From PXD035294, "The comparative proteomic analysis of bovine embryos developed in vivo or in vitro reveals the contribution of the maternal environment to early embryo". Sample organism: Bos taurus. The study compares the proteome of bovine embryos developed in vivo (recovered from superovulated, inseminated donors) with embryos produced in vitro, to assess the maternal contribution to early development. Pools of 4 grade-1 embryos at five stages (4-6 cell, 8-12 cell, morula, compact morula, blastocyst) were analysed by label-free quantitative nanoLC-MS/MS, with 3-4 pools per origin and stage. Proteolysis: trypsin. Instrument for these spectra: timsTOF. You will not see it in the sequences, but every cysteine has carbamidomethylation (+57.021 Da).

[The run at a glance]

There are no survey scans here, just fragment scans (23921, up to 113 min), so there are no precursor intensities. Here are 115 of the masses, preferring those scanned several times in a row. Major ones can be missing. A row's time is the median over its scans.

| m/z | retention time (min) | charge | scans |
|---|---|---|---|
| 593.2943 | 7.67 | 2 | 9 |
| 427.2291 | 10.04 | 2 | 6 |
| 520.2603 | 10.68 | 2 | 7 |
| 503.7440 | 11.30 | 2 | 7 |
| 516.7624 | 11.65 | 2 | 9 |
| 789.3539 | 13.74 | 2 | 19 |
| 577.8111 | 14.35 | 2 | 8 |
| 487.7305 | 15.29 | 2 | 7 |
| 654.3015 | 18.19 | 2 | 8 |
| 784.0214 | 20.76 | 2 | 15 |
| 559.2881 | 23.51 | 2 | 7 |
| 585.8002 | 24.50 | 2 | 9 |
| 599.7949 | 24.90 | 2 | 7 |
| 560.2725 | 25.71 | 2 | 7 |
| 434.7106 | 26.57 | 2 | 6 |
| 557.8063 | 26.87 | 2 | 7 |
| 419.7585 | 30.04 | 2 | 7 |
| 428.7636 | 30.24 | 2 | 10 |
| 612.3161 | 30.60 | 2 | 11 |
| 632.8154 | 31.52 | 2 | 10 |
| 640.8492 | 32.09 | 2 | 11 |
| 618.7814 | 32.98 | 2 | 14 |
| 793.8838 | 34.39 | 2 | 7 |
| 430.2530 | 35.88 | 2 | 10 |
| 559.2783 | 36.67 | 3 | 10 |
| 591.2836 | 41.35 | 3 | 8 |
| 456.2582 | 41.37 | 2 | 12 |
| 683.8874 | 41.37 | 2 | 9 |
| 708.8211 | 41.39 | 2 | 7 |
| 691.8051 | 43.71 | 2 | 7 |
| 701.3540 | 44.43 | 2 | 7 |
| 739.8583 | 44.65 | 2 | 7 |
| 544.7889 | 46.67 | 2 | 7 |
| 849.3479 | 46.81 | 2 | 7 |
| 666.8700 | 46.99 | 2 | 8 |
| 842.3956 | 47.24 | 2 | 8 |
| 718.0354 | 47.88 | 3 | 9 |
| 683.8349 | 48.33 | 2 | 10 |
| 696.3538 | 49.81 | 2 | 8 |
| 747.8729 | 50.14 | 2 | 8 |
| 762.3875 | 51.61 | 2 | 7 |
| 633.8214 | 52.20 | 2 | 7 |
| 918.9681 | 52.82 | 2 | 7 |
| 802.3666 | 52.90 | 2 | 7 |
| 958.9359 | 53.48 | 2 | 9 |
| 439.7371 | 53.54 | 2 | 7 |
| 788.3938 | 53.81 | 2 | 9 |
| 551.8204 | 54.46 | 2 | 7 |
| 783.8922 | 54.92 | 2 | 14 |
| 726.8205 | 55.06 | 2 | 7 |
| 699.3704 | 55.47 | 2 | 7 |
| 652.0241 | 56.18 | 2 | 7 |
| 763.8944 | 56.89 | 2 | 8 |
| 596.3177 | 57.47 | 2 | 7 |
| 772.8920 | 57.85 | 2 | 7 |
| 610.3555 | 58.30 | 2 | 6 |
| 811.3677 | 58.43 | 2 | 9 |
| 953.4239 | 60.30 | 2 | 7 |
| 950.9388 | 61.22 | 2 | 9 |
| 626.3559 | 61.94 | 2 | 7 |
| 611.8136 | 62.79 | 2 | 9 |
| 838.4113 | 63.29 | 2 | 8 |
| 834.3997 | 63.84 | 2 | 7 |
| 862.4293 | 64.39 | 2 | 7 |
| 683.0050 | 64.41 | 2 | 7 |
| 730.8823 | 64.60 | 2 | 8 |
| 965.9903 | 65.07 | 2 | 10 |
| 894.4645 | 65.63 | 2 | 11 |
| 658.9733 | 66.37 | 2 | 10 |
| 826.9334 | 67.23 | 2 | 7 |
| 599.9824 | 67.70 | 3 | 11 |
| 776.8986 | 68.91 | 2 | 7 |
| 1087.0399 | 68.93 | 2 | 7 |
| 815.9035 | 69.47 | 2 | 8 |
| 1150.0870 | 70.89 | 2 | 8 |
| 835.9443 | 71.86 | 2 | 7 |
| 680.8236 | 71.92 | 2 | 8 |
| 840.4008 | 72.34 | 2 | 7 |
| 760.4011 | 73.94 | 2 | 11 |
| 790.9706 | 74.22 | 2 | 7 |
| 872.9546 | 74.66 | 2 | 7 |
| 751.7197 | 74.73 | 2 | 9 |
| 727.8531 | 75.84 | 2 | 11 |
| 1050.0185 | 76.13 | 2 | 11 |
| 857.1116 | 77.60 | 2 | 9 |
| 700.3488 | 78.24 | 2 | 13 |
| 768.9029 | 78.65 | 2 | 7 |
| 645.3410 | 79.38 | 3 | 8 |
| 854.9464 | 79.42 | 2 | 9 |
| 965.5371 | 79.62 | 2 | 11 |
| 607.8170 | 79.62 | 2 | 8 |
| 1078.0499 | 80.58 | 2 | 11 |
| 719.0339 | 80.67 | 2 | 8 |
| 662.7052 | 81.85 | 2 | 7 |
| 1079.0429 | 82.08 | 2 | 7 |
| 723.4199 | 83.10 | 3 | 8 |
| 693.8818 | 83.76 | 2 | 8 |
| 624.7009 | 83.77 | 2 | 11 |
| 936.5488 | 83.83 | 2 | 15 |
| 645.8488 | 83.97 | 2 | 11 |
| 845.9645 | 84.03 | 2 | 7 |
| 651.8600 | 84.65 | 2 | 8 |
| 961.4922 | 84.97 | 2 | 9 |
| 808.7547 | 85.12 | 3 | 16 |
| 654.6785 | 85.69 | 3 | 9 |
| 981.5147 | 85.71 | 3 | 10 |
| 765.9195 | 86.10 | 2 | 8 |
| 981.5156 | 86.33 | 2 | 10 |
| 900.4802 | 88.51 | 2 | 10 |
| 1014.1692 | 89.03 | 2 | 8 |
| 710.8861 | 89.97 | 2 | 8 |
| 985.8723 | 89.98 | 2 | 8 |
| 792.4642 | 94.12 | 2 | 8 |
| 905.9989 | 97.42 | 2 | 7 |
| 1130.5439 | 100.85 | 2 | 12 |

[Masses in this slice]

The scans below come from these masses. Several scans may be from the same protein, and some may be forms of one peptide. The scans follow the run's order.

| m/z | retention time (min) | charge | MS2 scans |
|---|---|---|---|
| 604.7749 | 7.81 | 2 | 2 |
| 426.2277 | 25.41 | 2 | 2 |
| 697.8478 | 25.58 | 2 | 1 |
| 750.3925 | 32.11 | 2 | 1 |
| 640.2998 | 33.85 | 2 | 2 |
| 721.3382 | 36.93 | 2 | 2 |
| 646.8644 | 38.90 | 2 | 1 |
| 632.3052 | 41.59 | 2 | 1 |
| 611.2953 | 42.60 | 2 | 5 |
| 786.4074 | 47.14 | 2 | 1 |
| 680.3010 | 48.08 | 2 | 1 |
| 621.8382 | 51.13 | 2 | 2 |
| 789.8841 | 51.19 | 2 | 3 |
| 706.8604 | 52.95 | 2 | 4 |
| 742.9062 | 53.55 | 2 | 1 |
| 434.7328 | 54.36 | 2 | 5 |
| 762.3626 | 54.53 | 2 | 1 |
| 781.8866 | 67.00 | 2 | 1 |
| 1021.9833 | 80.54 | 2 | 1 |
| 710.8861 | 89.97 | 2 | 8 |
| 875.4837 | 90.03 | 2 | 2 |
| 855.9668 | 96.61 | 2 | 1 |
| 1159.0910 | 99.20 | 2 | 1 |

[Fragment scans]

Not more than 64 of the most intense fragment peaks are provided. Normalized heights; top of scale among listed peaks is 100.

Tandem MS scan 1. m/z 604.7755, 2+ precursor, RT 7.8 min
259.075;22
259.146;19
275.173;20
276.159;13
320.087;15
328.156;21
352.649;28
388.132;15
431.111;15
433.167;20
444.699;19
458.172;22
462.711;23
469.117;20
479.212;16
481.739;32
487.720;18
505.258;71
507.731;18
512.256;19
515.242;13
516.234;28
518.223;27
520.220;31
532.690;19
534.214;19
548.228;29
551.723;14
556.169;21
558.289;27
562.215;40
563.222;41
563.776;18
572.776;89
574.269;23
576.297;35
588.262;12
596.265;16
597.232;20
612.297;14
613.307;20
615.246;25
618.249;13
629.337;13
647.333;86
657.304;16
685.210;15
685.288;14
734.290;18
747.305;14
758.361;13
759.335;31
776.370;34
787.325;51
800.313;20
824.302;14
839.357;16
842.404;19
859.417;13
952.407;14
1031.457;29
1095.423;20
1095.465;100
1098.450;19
Labelled peaks: 1095.465 = y10, 572.776 = prec-CH4SO++, 647.333 = y6, 505.258 = y4, 787.325 = b8-H2O, 562.215 = b5, 576.297 = y5, 776.370 = y7, 759.335 = y7-NH3, 548.228 = y10++, 1031.457 = y10-CH4SO, 516.234 = y10-CH4SO++, 558.289 = y5-H2O, 615.246 = b6-H2O, 275.173 = y2, 433.167 = b4, 596.265 = prec-NH3++, 320.087 = int. GDM[Oxidation], 629.337 = y6-H2O, 758.361 = y7-H2O, 859.417 = y8-CH4SO
Call: LGDM[Oxidation]EAATEQK
Match confidence: 0.99
Alternatives: none found

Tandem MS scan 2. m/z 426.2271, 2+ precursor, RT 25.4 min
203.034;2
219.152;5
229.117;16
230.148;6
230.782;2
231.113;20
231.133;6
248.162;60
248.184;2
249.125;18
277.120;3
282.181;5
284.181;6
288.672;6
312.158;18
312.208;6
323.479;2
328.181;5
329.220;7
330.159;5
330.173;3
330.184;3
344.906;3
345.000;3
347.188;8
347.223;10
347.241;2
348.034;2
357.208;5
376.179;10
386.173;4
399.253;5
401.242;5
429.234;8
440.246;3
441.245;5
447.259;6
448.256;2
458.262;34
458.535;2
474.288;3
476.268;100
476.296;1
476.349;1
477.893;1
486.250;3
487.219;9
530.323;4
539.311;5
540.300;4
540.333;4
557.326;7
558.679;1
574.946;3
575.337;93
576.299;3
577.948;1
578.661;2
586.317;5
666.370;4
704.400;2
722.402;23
Labelled peaks: 476.268 = y4, 575.337 = y5, 248.162 = y2, 458.262 = y4-H2O, 249.125 = a2, 229.117 = int. EV, 376.179 = b3, 347.223 = y3, 487.219 = b4-H2O, 429.234 = int. VEVT, 557.326 = y5-H2O, 329.220 = y3-H2O, 231.133 = y2-NH3, 230.148 = y2-H2O, 277.120 = b2
Call: FEVEVTK
Match confidence: 0.80
Alternatives: EFVEVTK, probability 0.10

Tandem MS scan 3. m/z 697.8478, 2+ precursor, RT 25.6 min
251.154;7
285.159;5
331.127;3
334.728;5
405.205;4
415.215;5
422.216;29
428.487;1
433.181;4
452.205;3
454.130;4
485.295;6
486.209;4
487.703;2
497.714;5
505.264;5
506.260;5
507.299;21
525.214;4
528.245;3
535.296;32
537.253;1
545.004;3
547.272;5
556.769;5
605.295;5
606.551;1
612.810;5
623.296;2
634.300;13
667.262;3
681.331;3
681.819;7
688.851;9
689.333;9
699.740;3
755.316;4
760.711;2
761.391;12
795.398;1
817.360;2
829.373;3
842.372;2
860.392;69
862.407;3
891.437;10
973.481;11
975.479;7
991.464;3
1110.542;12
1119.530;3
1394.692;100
Labelled peaks: 1394.692 = prec, 860.392 = y7, 535.296 = b5, 422.216 = b4, 507.299 = a5, 634.300 = y5, 1110.542 = y9, 761.391 = b7, 973.481 = y8, 688.851 = prec-H2O++, 689.333 = prec-NH3++, 285.159 = b3, 505.264 = y4, 547.272 = y9-NH3++, 1119.530 = b10
Call: NGLHLPEETQEK
Match confidence: 0.99
Alternatives: none found

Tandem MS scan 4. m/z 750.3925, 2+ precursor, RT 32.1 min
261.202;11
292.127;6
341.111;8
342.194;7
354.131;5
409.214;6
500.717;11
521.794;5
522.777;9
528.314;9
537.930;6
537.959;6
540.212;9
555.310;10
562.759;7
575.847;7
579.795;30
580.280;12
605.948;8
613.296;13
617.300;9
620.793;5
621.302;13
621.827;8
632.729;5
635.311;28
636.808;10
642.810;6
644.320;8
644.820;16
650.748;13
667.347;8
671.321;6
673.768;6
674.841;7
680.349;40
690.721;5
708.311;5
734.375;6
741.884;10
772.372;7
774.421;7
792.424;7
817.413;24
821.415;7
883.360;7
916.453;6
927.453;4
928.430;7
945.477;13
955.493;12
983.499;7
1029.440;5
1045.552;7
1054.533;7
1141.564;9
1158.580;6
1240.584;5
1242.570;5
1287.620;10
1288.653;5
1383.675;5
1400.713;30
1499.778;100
Labelled peaks: 1499.778 = prec, 680.349 = y5, 579.795 = y9++, 1400.713 = y11, 635.311 = y10-H2O++, 817.413 = y6, 945.477 = y7, 955.493 = a8, 1287.620 = y10, 555.310 = b5, 741.884 = prec-NH3++, 1141.564 = y9-NH3, 522.777 = y8++, 644.320 = y10++, 983.499 = b8, 342.194 = b3, 928.430 = y7-NH3, 409.214 = y6++, 1158.580 = y9, 1240.584 = b10, 620.793 = b10++, 1383.675 = y11-NH3, 927.453 = y7-H2O
Call: VLENVQHYQELK
Match confidence: 0.99
Alternatives: none found

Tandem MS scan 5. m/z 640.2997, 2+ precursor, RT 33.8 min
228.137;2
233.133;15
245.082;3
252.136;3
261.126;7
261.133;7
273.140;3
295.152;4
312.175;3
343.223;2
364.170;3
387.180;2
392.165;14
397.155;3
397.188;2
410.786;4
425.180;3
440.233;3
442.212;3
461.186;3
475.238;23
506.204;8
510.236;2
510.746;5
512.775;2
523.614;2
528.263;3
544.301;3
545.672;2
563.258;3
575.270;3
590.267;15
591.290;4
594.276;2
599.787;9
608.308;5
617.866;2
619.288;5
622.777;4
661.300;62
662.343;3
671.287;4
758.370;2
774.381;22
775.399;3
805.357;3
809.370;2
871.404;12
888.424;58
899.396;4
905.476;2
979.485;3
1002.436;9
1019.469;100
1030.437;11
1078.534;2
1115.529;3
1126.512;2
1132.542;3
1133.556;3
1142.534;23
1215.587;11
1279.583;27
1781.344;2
Labelled peaks: 1019.469 = y8, 661.300 = y5, 888.424 = y7, 1279.583 = prec, 475.238 = y3, 774.381 = y6, 590.267 = y4, 233.133 = a2, 392.165 = b3, 871.404 = y7-NH3, 1002.436 = y8-NH3, 506.204 = b4, 261.126 = b2, 619.288 = b5, 295.152 = y2-NH3, 591.290 = a5, 312.175 = y2, 805.357 = b7, 364.170 = a3, 1115.529 = y9-NH3, 1132.542 = y9, 510.236 = y8++
Call: M[Oxidation]IMNLADYHR
Match confidence: 0.99
Alternatives: none found

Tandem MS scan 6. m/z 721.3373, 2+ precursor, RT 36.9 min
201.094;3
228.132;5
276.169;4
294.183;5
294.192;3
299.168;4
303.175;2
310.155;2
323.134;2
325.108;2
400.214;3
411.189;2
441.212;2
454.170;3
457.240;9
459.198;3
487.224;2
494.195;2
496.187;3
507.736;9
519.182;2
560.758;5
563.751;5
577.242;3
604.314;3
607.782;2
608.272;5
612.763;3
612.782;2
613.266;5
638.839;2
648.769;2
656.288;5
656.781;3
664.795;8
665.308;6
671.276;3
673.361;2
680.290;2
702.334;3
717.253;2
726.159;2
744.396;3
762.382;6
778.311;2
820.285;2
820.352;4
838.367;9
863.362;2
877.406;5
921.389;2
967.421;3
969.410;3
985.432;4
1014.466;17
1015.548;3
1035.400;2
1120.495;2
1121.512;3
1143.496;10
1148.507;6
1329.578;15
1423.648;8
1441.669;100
Labelled peaks: 1441.669 = prec, 1014.466 = y8, 1143.496 = y9, 838.367 = b8, 507.736 = y8++, 457.240 = y3, 664.795 = y11++, 762.382 = y6, 1148.507 = b10, 228.132 = b2, 294.183 = y2, 877.406 = y7, 656.288 = y11-NH3++, 563.751 = y9-NH3++, 985.432 = b9, 276.169 = y2-H2O, 820.352 = b8-H2O, 299.168 = b3, 967.421 = b9-H2O, 604.314 = y4, 680.290 = b6, 607.782 = y10++, 411.189 = b4-NH3, 1120.495 = a10
Call: LNAEHDGTFYFK
Match confidence: 0.99
Alternatives: none found

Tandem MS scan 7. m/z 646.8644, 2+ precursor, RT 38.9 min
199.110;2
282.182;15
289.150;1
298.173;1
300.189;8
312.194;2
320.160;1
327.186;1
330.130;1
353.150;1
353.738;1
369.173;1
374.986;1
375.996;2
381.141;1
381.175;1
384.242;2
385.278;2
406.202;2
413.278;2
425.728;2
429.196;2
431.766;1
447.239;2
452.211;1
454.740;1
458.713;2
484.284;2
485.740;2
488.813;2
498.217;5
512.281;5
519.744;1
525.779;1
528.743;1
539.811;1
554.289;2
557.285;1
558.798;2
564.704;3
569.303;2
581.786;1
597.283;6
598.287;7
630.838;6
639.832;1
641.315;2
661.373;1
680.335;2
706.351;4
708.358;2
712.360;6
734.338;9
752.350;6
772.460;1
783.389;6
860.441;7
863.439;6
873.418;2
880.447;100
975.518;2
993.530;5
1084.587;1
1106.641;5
Labelled peaks: 880.447 = y8, 282.182 = b3-H2O, 300.189 = b3, 712.360 = y6, 783.389 = y7, 597.283 = int. PAAEEV, 512.281 = y4, 498.217 = int. PAAEE, 993.530 = y9, 385.278 = a4, 641.315 = y5, 975.518 = y9-H2O, 429.196 = int. AEEV, 413.278 = b4, 369.173 = int. PAAE, 330.130 = int. AEE
Call: VSLLPAAEEVHK
Match confidence: 0.99
Alternatives: none found

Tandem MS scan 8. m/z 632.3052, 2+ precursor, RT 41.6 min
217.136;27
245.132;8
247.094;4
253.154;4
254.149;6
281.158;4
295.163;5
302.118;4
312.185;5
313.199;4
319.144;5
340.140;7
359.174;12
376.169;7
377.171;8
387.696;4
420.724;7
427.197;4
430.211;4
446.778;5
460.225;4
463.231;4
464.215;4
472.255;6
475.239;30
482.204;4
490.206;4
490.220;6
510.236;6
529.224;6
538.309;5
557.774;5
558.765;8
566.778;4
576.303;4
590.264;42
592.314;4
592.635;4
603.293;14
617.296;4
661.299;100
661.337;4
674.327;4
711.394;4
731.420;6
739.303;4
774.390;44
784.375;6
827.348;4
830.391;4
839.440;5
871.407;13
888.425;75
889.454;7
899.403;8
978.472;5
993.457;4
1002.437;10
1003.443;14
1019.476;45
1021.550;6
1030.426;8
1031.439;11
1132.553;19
Against scan 5, this peptide measures about 15.99 Da lighter. Recurring here: scan 5's y3, y4, y5, y6, y7, y8, y8++ and y9. Moved by the same mass: that scan's b2 to 245.132, b3 to 376.169, b4 to 490.220, b5 to 603.293.
Labelled peaks: 661.299 = y5, 888.425 = y7, 1019.476 = y8, 774.390 = y6, 590.264 = y4, 475.239 = y3, 217.136 = a2, 1132.553 = y9, 603.293 = b5, 871.407 = y7-NH3, 359.174 = int. IMN, 1002.437 = y8-NH3, 245.132 = b2, 376.169 = b3, 472.255 = int. IMNL, 510.236 = y8++, 490.220 = b4, 557.774 = y9-H2O++, 430.211 = int. MNLA, 387.696 = y6++, 566.778 = y9++, 674.327 = b6
Call: MIMNLADYHR
Match confidence: 0.99
Alternatives: none found

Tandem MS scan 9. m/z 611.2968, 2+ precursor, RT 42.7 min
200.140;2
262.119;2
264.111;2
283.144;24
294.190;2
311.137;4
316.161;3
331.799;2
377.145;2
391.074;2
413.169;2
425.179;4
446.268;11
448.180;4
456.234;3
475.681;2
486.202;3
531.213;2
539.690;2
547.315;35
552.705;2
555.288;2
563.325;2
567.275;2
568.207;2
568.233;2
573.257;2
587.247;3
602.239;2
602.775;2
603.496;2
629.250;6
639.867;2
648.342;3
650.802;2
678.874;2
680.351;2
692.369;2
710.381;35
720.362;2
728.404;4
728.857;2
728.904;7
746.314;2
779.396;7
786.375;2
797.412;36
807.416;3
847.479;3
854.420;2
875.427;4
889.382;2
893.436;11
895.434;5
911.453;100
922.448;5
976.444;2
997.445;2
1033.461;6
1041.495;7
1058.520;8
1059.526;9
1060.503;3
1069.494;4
Labelled peaks: 911.453 = y8, 797.412 = y7, 547.315 = y5, 710.381 = y6, 283.144 = a2, 446.268 = y4, 893.436 = y8-H2O, 1059.526 = y9 13C, 1058.520 = y9, 779.396 = y7-H2O, 1041.495 = y9-NH3, 311.137 = b2, 425.179 = b3, 456.234 = y8++, 316.161 = y3-NH3, 602.775 = prec-NH3++, 692.369 = y6-H2O, 262.119 = int. FN
Call: YFNSYTLTGR
Match confidence: 0.99
Alternatives: none found

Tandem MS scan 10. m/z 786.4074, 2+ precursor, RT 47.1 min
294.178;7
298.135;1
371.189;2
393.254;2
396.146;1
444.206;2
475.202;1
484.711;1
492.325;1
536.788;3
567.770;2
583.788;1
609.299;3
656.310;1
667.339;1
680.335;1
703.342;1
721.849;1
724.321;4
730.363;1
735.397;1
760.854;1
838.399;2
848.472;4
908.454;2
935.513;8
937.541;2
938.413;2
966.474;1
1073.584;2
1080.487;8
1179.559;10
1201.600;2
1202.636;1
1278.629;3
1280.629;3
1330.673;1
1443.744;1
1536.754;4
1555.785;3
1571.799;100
Labelled peaks: 1571.799 = prec, 1179.559 = b10, 1080.487 = b9, 935.513 = y8, 294.178 = y2, 724.321 = b6, 848.472 = y7, 1278.629 = b11, 536.788 = y9++, 371.189 = b3, 1201.600 = y10, 444.206 = int. SLQD, 393.254 = y3, 492.325 = y4, 1330.673 = y11, 396.146 = int. EEH, 735.397 = y6
Call: LQEEHSLQDVVFK
Match confidence: 0.99
Alternatives: none found

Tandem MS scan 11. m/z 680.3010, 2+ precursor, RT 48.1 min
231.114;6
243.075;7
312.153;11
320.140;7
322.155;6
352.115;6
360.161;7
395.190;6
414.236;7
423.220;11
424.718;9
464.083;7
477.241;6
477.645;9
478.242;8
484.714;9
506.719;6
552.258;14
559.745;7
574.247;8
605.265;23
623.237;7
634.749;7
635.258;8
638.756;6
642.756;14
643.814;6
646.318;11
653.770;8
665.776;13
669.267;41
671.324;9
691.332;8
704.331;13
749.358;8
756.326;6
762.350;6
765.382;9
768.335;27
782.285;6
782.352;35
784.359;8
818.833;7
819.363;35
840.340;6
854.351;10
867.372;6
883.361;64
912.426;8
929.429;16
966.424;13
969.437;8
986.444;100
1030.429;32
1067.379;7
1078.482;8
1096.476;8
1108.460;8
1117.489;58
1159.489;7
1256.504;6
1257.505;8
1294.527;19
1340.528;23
Labelled peaks: 883.361 = y7, 669.267 = y5, 819.363 = y7-CH4SO, 1030.429 = y8, 768.335 = y6, 312.153 = b3-H2O, 574.247 = b5-H2O, 691.332 = b6, 360.161 = int. VEM, 1159.489 = y9, 322.155 = y2, 506.719 = y8-H2O++, 477.241 = b4
Call: LSEFDVEMSM[Oxidation]R
Match confidence: 0.75
Alternatives: LSEFDVEM[Oxidation]SMR, probability 0.25
Looks chimeric with: NEMGFTEEEFK/2 at m/z 680.79, with 782.352 = y6, 929.429 = y7, 986.444 = y8, 1117.489 = y9

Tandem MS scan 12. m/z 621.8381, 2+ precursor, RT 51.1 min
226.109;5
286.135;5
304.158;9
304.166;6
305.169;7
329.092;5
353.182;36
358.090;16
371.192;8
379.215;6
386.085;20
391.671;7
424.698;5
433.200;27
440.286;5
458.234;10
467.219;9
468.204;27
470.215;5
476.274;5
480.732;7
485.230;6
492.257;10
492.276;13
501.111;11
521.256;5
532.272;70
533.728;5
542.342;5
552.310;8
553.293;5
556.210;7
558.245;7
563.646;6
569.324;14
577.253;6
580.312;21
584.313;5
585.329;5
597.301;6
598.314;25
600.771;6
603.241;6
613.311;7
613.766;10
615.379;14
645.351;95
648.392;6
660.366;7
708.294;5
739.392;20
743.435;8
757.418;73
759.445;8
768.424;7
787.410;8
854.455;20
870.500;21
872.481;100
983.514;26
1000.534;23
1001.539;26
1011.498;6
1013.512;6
Labelled peaks: 872.481 = y7, 645.351 = y5, 532.272 = y4, 353.182 = b3-H2O, 468.204 = b4-NH3, 433.200 = y3, 1001.539 = y8 13C, 983.514 = y8-NH3, 598.314 = b5, 1000.534 = y8, 580.312 = b5-H2O, 854.455 = y7-H2O, 492.257 = y8-NH3++, 304.158 = y2, 467.219 = b4-H2O, 371.192 = b3, 613.311 = prec-NH3++, 485.230 = b4, 440.286 = int. NLLV
Call: ELQNLLVEER
Match confidence: 0.99
Alternatives: none found

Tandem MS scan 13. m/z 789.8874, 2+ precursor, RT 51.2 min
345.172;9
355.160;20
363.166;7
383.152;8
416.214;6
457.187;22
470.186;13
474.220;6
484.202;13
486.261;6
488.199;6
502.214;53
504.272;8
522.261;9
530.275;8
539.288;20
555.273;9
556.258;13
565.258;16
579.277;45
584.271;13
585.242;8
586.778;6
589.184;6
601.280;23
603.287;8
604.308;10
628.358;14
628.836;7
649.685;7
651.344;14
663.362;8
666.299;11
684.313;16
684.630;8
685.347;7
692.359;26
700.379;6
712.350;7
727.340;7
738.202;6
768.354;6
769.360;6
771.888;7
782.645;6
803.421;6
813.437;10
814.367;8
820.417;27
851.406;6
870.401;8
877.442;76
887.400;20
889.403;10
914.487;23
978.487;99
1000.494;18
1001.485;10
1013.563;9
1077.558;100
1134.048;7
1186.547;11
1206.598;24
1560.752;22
Labelled peaks: 1077.558 = y10, 978.487 = y9, 877.442 = y8, 502.214 = b5, 579.277 = y5, 820.417 = y7, 692.359 = y6, 1206.598 = y11, 914.487 = y9-CH4SO, 601.280 = b6, 539.288 = y10++, 355.160 = b4-H2O, 887.400 = b9, 1000.494 = b10, 684.313 = b7-H2O, 651.344 = y12-H2O++, 484.202 = b5-H2O, 1186.547 = b12, 813.437 = y8-CH4SO, 522.261 = y4, 1013.563 = y10-CH4SO, 530.275 = y10-H2O++, 474.220 = a5
Call: DGSLEVTGQLGEVM[Oxidation]K
Match confidence: 0.99
Alternatives: none found

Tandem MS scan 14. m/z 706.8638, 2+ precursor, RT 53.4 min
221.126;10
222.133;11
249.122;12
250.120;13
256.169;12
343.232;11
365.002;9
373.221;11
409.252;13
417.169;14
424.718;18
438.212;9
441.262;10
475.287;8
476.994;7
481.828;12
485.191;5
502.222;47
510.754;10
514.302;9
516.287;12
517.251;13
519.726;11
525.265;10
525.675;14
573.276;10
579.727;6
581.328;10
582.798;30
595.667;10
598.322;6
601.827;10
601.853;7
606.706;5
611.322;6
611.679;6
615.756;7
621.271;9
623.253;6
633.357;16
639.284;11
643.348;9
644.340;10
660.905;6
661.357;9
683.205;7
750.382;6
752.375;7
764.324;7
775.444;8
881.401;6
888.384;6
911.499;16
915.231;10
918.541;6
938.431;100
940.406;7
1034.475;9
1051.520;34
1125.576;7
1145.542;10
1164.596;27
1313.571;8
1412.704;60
Labelled peaks: 938.431 = y8, 1412.704 = prec, 502.222 = y4, 1051.520 = y9, 582.798 = y10++, 1164.596 = y10, 911.499 = b8, 633.357 = a6, 517.251 = y9-H2O++, 249.122 = b2, 639.284 = y5, 221.126 = a2, 621.271 = y5-H2O, 643.348 = b6-H2O, 514.302 = b5-H2O, 661.357 = b6, 1034.475 = y9-NH3, 475.287 = b4, 752.375 = y6, 881.401 = y7, 485.191 = y4-NH3
Call: TFIIGELHPDDR
Match confidence: 0.99
Alternatives: none found

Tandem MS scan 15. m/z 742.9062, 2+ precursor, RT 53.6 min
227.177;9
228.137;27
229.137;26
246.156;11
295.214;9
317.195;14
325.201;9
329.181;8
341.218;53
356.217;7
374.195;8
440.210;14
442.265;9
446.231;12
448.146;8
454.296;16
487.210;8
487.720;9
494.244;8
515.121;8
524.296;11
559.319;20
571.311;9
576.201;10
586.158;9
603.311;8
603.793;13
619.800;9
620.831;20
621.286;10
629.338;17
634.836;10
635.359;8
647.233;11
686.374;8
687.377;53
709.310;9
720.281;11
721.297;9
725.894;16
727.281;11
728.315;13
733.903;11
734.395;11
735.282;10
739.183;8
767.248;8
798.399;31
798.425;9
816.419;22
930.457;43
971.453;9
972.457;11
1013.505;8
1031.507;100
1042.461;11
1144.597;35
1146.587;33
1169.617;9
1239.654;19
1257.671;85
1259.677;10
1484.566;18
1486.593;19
Labelled peaks: 1031.507 = y9, 1257.671 = y11, 341.218 = b3, 687.377 = y6, 930.457 = y8, 1144.597 = y10, 798.399 = y7-H2O, 228.137 = b2, 816.419 = y7, 620.831 = y11-NH3++, 559.319 = y5, 1239.654 = b11, 629.338 = y11++, 454.296 = b4, 317.195 = y3, 446.231 = y4, 246.156 = y2, 733.903 = prec-H2O++, 734.395 = prec-NH3++, 227.177 = int. IL, 442.265 = int. LLTN, 798.425 = b7, 1013.505 = y9-H2O, 329.181 = int. LTN
Call: NILLTNEQLEAAR
Match confidence: 0.99
Alternatives: none found

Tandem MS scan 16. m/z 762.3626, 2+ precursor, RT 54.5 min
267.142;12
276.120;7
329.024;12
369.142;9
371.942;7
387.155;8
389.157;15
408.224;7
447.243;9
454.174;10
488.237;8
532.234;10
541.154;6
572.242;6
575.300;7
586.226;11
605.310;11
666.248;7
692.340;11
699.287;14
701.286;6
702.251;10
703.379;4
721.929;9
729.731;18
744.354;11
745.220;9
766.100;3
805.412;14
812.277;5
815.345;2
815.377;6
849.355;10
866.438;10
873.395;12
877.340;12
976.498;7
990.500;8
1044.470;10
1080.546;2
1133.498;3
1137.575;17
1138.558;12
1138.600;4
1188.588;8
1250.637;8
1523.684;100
Labelled peaks: 1137.575 = y10, 805.412 = y7, 692.340 = y6, 605.310 = y5, 369.142 = b3-H2O, 387.155 = b3, 990.500 = y9, 701.286 = b6-H2O, 815.345 = b7-NH3
Call: EEQFNALSSELEK
Match confidence: 0.90
Alternatives: none found

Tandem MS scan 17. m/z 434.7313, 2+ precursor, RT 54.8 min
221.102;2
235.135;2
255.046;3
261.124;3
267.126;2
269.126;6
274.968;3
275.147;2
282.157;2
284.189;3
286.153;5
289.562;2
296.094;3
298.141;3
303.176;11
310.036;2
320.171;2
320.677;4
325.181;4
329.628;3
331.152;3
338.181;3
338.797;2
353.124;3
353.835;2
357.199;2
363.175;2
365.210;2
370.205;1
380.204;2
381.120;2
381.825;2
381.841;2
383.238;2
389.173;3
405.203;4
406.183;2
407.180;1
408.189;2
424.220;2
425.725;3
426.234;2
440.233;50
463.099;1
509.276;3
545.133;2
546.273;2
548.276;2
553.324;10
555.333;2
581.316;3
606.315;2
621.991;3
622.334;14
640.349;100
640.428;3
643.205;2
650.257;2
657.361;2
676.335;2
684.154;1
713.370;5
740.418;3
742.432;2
Labelled peaks: 640.349 = y5, 440.233 = y3, 622.334 = y5-H2O, 303.176 = y2, 553.324 = y4, 286.153 = y2-NH3, 320.677 = y5++, 425.725 = prec-H2O++, 338.181 = int. SIH, 298.141 = b3-H2O, 320.171 = int. SIH-H2O, 676.335 = b6-H2O, 548.276 = b5-H2O, 370.205 = y6++
Call: EVSIHQR
Match confidence: 0.95
Alternatives: none found

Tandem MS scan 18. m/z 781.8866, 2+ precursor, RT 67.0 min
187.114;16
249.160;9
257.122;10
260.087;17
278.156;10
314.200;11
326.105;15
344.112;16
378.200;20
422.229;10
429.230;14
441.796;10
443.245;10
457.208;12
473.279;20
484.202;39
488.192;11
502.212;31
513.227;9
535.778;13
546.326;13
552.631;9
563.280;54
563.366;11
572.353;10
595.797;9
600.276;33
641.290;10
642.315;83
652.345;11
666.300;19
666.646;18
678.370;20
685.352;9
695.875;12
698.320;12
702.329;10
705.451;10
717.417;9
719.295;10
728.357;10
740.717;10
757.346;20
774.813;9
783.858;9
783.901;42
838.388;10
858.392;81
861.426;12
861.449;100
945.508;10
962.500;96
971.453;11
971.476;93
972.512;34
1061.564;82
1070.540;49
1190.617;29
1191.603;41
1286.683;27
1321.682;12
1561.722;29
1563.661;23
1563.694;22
Relative to scan 13, the neutral mass is about 16.00 Da lighter. The peaks in common include that scan's b5. Moved by the same mass: scan 13's y5 to 563.280, y8 to 861.449, y9 to 962.500, y10 to 1061.564, y11 to 1190.617.
Labelled peaks: 861.449 = y8, 962.500 = y9, 1061.564 = y10, 563.280 = y5, 484.202 = b5-H2O, 502.212 = b5, 1190.617 = y11, 1286.683 = y12-NH3, 260.087 = b3, 695.875 = y13++, 652.345 = y12++, 422.229 = y8-H2O++, 702.329 = b7, 278.156 = y2, 595.797 = y11++
Call: DGSLEVTGQLGEVMK
Match confidence: 0.99
Alternatives: none found
Looks chimeric with: LYTLVLTDPDAPSR/2 at m/z 780.91, with 378.200 = b3, 642.315 = y6, 757.346 = y7, 858.392 = y8, 971.476 = y9, 1070.540 = y10

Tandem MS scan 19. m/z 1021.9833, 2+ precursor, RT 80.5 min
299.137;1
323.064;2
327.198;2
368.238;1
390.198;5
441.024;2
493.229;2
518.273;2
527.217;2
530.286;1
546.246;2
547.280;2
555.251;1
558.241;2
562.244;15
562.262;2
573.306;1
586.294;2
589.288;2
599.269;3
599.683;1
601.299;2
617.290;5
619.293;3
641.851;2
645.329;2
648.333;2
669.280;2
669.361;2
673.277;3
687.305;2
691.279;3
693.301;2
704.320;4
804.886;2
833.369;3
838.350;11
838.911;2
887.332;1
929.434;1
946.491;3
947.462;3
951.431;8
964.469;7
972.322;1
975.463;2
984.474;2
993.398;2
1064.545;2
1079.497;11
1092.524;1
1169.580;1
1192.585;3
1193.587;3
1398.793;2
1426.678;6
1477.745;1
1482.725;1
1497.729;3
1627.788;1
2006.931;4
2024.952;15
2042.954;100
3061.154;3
Labelled peaks: 2042.954 = prec, 562.244 = y5, 838.350 = y7, 1079.497 = y9, 951.431 = y8, 964.469 = b10, 1426.678 = y12, 390.198 = y3, 617.290 = b7, 704.320 = b8, 1193.587 = y10 13C, 1497.729 = y13, 691.279 = y6, 1192.585 = y10, 833.369 = b9-H2O, 599.269 = b7-H2O, 673.277 = y6-H2O, 947.462 = b10-NH3, 687.305 = b8-NH3, 589.288 = a7, 984.474 = y18-H2O++, 546.246 = b6, 804.886 = y14-NH3++, 1092.524 = b11, 299.137 = b4-H2O
Call: GTTGTQASFLQLFEGDDQK
Match confidence: 0.99
Alternatives: none found

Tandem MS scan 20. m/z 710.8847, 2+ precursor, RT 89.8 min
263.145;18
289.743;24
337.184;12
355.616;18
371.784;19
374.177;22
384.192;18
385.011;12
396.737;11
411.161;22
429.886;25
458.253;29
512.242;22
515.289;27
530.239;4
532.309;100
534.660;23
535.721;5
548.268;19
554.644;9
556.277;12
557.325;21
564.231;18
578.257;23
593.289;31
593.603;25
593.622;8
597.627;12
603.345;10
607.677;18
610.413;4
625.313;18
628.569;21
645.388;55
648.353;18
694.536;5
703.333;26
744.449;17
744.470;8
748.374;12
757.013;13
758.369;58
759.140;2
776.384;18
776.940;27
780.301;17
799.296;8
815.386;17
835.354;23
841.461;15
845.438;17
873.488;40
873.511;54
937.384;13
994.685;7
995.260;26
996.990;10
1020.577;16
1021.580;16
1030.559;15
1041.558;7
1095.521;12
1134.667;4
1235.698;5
Labelled peaks: 532.309 = y5, 758.369 = b7-H2O, 645.388 = y6, 873.511 = y8, 458.253 = y4-NH3, 515.289 = y5-NH3, 548.268 = b5, 776.384 = b7, 1021.580 = y9 13C, 1020.577 = y9, 744.470 = y7
Call: EGTLFEVLGNLTK
Match confidence: 0.90
Alternatives: none found

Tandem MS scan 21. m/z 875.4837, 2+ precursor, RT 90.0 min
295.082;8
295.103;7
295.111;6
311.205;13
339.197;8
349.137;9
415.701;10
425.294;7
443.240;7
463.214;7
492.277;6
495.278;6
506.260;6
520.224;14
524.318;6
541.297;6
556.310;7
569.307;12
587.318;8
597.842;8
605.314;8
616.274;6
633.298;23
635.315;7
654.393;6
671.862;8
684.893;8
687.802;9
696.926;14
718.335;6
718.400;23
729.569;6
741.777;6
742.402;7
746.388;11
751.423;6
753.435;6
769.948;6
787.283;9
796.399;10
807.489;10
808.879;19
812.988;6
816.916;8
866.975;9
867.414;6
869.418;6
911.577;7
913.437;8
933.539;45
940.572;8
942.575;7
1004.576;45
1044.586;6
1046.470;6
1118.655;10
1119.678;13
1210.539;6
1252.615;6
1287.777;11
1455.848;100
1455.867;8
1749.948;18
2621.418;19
Labelled peaks: 1004.576 = y10, 933.539 = y9, 633.298 = b6, 1749.948 = prec, 520.224 = b5, 569.307 = b6-CH4SO, 746.388 = b7, 1287.777 = y13, 866.975 = prec-NH3++, 1455.867 = y15, 295.111 = b2, 492.277 = y4
Call: FM[Oxidation]PAGLIAGASLLM[Oxidation]VVK
Match confidence: 0.90
Alternatives: none found

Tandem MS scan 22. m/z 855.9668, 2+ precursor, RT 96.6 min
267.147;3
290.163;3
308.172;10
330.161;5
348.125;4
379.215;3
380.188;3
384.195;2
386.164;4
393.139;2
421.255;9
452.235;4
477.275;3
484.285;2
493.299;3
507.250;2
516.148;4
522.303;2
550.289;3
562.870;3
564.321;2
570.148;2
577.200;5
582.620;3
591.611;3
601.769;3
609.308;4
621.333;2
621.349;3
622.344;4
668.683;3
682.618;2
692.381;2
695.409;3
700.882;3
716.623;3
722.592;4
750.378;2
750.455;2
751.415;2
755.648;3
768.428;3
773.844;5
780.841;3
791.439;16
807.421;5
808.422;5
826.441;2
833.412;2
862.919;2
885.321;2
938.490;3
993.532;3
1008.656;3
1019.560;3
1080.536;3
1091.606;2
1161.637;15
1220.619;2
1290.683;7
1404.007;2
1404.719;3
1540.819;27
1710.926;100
Labelled peaks: 1710.926 = prec, 1540.819 = y13, 791.439 = y7, 1161.637 = y10, 308.172 = b3, 421.255 = b4, 1290.683 = y11, 808.422 = b7 13C, 807.421 = b7, 550.289 = b5, 379.215 = y3, 1019.560 = b9, 290.163 = b3-H2O, 692.381 = y6, 621.333 = b6, 522.303 = a5
Call: AVHLEAWLVEAIFGR
Match confidence: 0.99
Alternatives: none found

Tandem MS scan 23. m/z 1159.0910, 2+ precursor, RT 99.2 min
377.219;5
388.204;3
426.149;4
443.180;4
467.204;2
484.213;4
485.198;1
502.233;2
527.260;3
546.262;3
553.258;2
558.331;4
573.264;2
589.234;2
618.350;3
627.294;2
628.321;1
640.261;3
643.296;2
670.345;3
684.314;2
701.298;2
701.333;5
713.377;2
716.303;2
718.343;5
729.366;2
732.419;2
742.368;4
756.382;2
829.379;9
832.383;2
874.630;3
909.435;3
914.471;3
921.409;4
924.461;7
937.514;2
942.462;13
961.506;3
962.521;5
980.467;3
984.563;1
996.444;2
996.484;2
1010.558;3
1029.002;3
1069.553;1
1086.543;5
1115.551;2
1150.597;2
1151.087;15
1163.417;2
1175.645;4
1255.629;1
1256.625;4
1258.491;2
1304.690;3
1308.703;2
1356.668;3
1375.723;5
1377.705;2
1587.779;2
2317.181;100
Labelled peaks: 2317.181 = prec, 942.462 = b8, 829.379 = b7, 924.461 = b8-H2O, 1375.723 = y12, 1175.645 = y10, 484.213 = b4-H2O, 914.471 = a8, 961.506 = y8, 1356.668 = b12, 1304.690 = y11, 618.350 = y5, 573.264 = b5, 502.233 = b4, 996.484 = b9-NH3, 1255.629 = b11
Call: WDLSAQQIAELTTELIEQTK
Match confidence: 0.99
Alternatives: none found

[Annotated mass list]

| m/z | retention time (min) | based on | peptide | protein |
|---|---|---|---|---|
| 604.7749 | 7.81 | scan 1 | LGDM[Oxidation]EAATEQK | OSBPL10 |
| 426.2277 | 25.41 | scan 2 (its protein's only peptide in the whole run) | FEVEVTK (uncertain) | DNAH8, if the peptide is right (rests on one peptide) |
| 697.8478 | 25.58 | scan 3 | NGLHLPEETQEK | THOP1 |
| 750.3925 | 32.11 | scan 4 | VLENVQHYQELK | ALG2 |
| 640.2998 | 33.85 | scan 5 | M[Oxidation]IMNLADYHR | KHDC3L |
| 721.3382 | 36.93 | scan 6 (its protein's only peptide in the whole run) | LNAEHDGTFYFK | KNG2 (rests on one peptide) |
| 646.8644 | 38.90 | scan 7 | VSLLPAAEEVHK | ITPRID2 |
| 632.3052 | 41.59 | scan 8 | MIMNLADYHR | KHDC3L |
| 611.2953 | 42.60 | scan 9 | YFNSYTLTGR | ATP5MK |
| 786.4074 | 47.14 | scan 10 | LQEEHSLQDVVFK | ERGIC2 |
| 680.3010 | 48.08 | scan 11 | LSEFDVEMSM[Oxidation]R (site uncertain) | THOP1 |
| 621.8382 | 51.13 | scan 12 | ELQNLLVEER | ARL2 |
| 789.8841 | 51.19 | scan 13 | DGSLEVTGQLGEVM[Oxidation]K | LONP1 |
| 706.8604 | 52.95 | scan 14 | TFIIGELHPDDR | CYB5A |
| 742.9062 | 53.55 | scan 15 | NILLTNEQLEAAR | SFXN1 |
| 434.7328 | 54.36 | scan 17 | EVSIHQR | ZP4 |
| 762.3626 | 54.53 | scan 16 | EEQFNALSSELEK | CLIP1 |
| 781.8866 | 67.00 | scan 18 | DGSLEVTGQLGEVMK | LONP1 |
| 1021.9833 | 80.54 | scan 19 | GTTGTQASFLQLFEGDDQK | ADSL |
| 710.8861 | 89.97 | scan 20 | EGTLFEVLGNLTK | KHDC3L |
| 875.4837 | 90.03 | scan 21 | FM[Oxidation]PAGLIAGASLLM[Oxidation]VVK | TMEM14C |
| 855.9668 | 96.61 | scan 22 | AVHLEAWLVEAIFGR | KHDC3L |
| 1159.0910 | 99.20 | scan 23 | WDLSAQQIAELTTELIEQTK | THOP1 |

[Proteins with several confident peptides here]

- Scans 3, 11 and 23: 3 peptides of Thimet oligopeptidase (THOP1, Q1JPJ8). These scans cover residues 26-45, 105-115 and 152-163 of its 687 residues.
- Scans 5, 8, 20 and 22: 3 peptides of KH domain containing 3 like, subcortical maternal complex member (KHDC3L, E1BPE9). These scans cover residues 115-127, 142-156 and 200-209 of its 372 residues.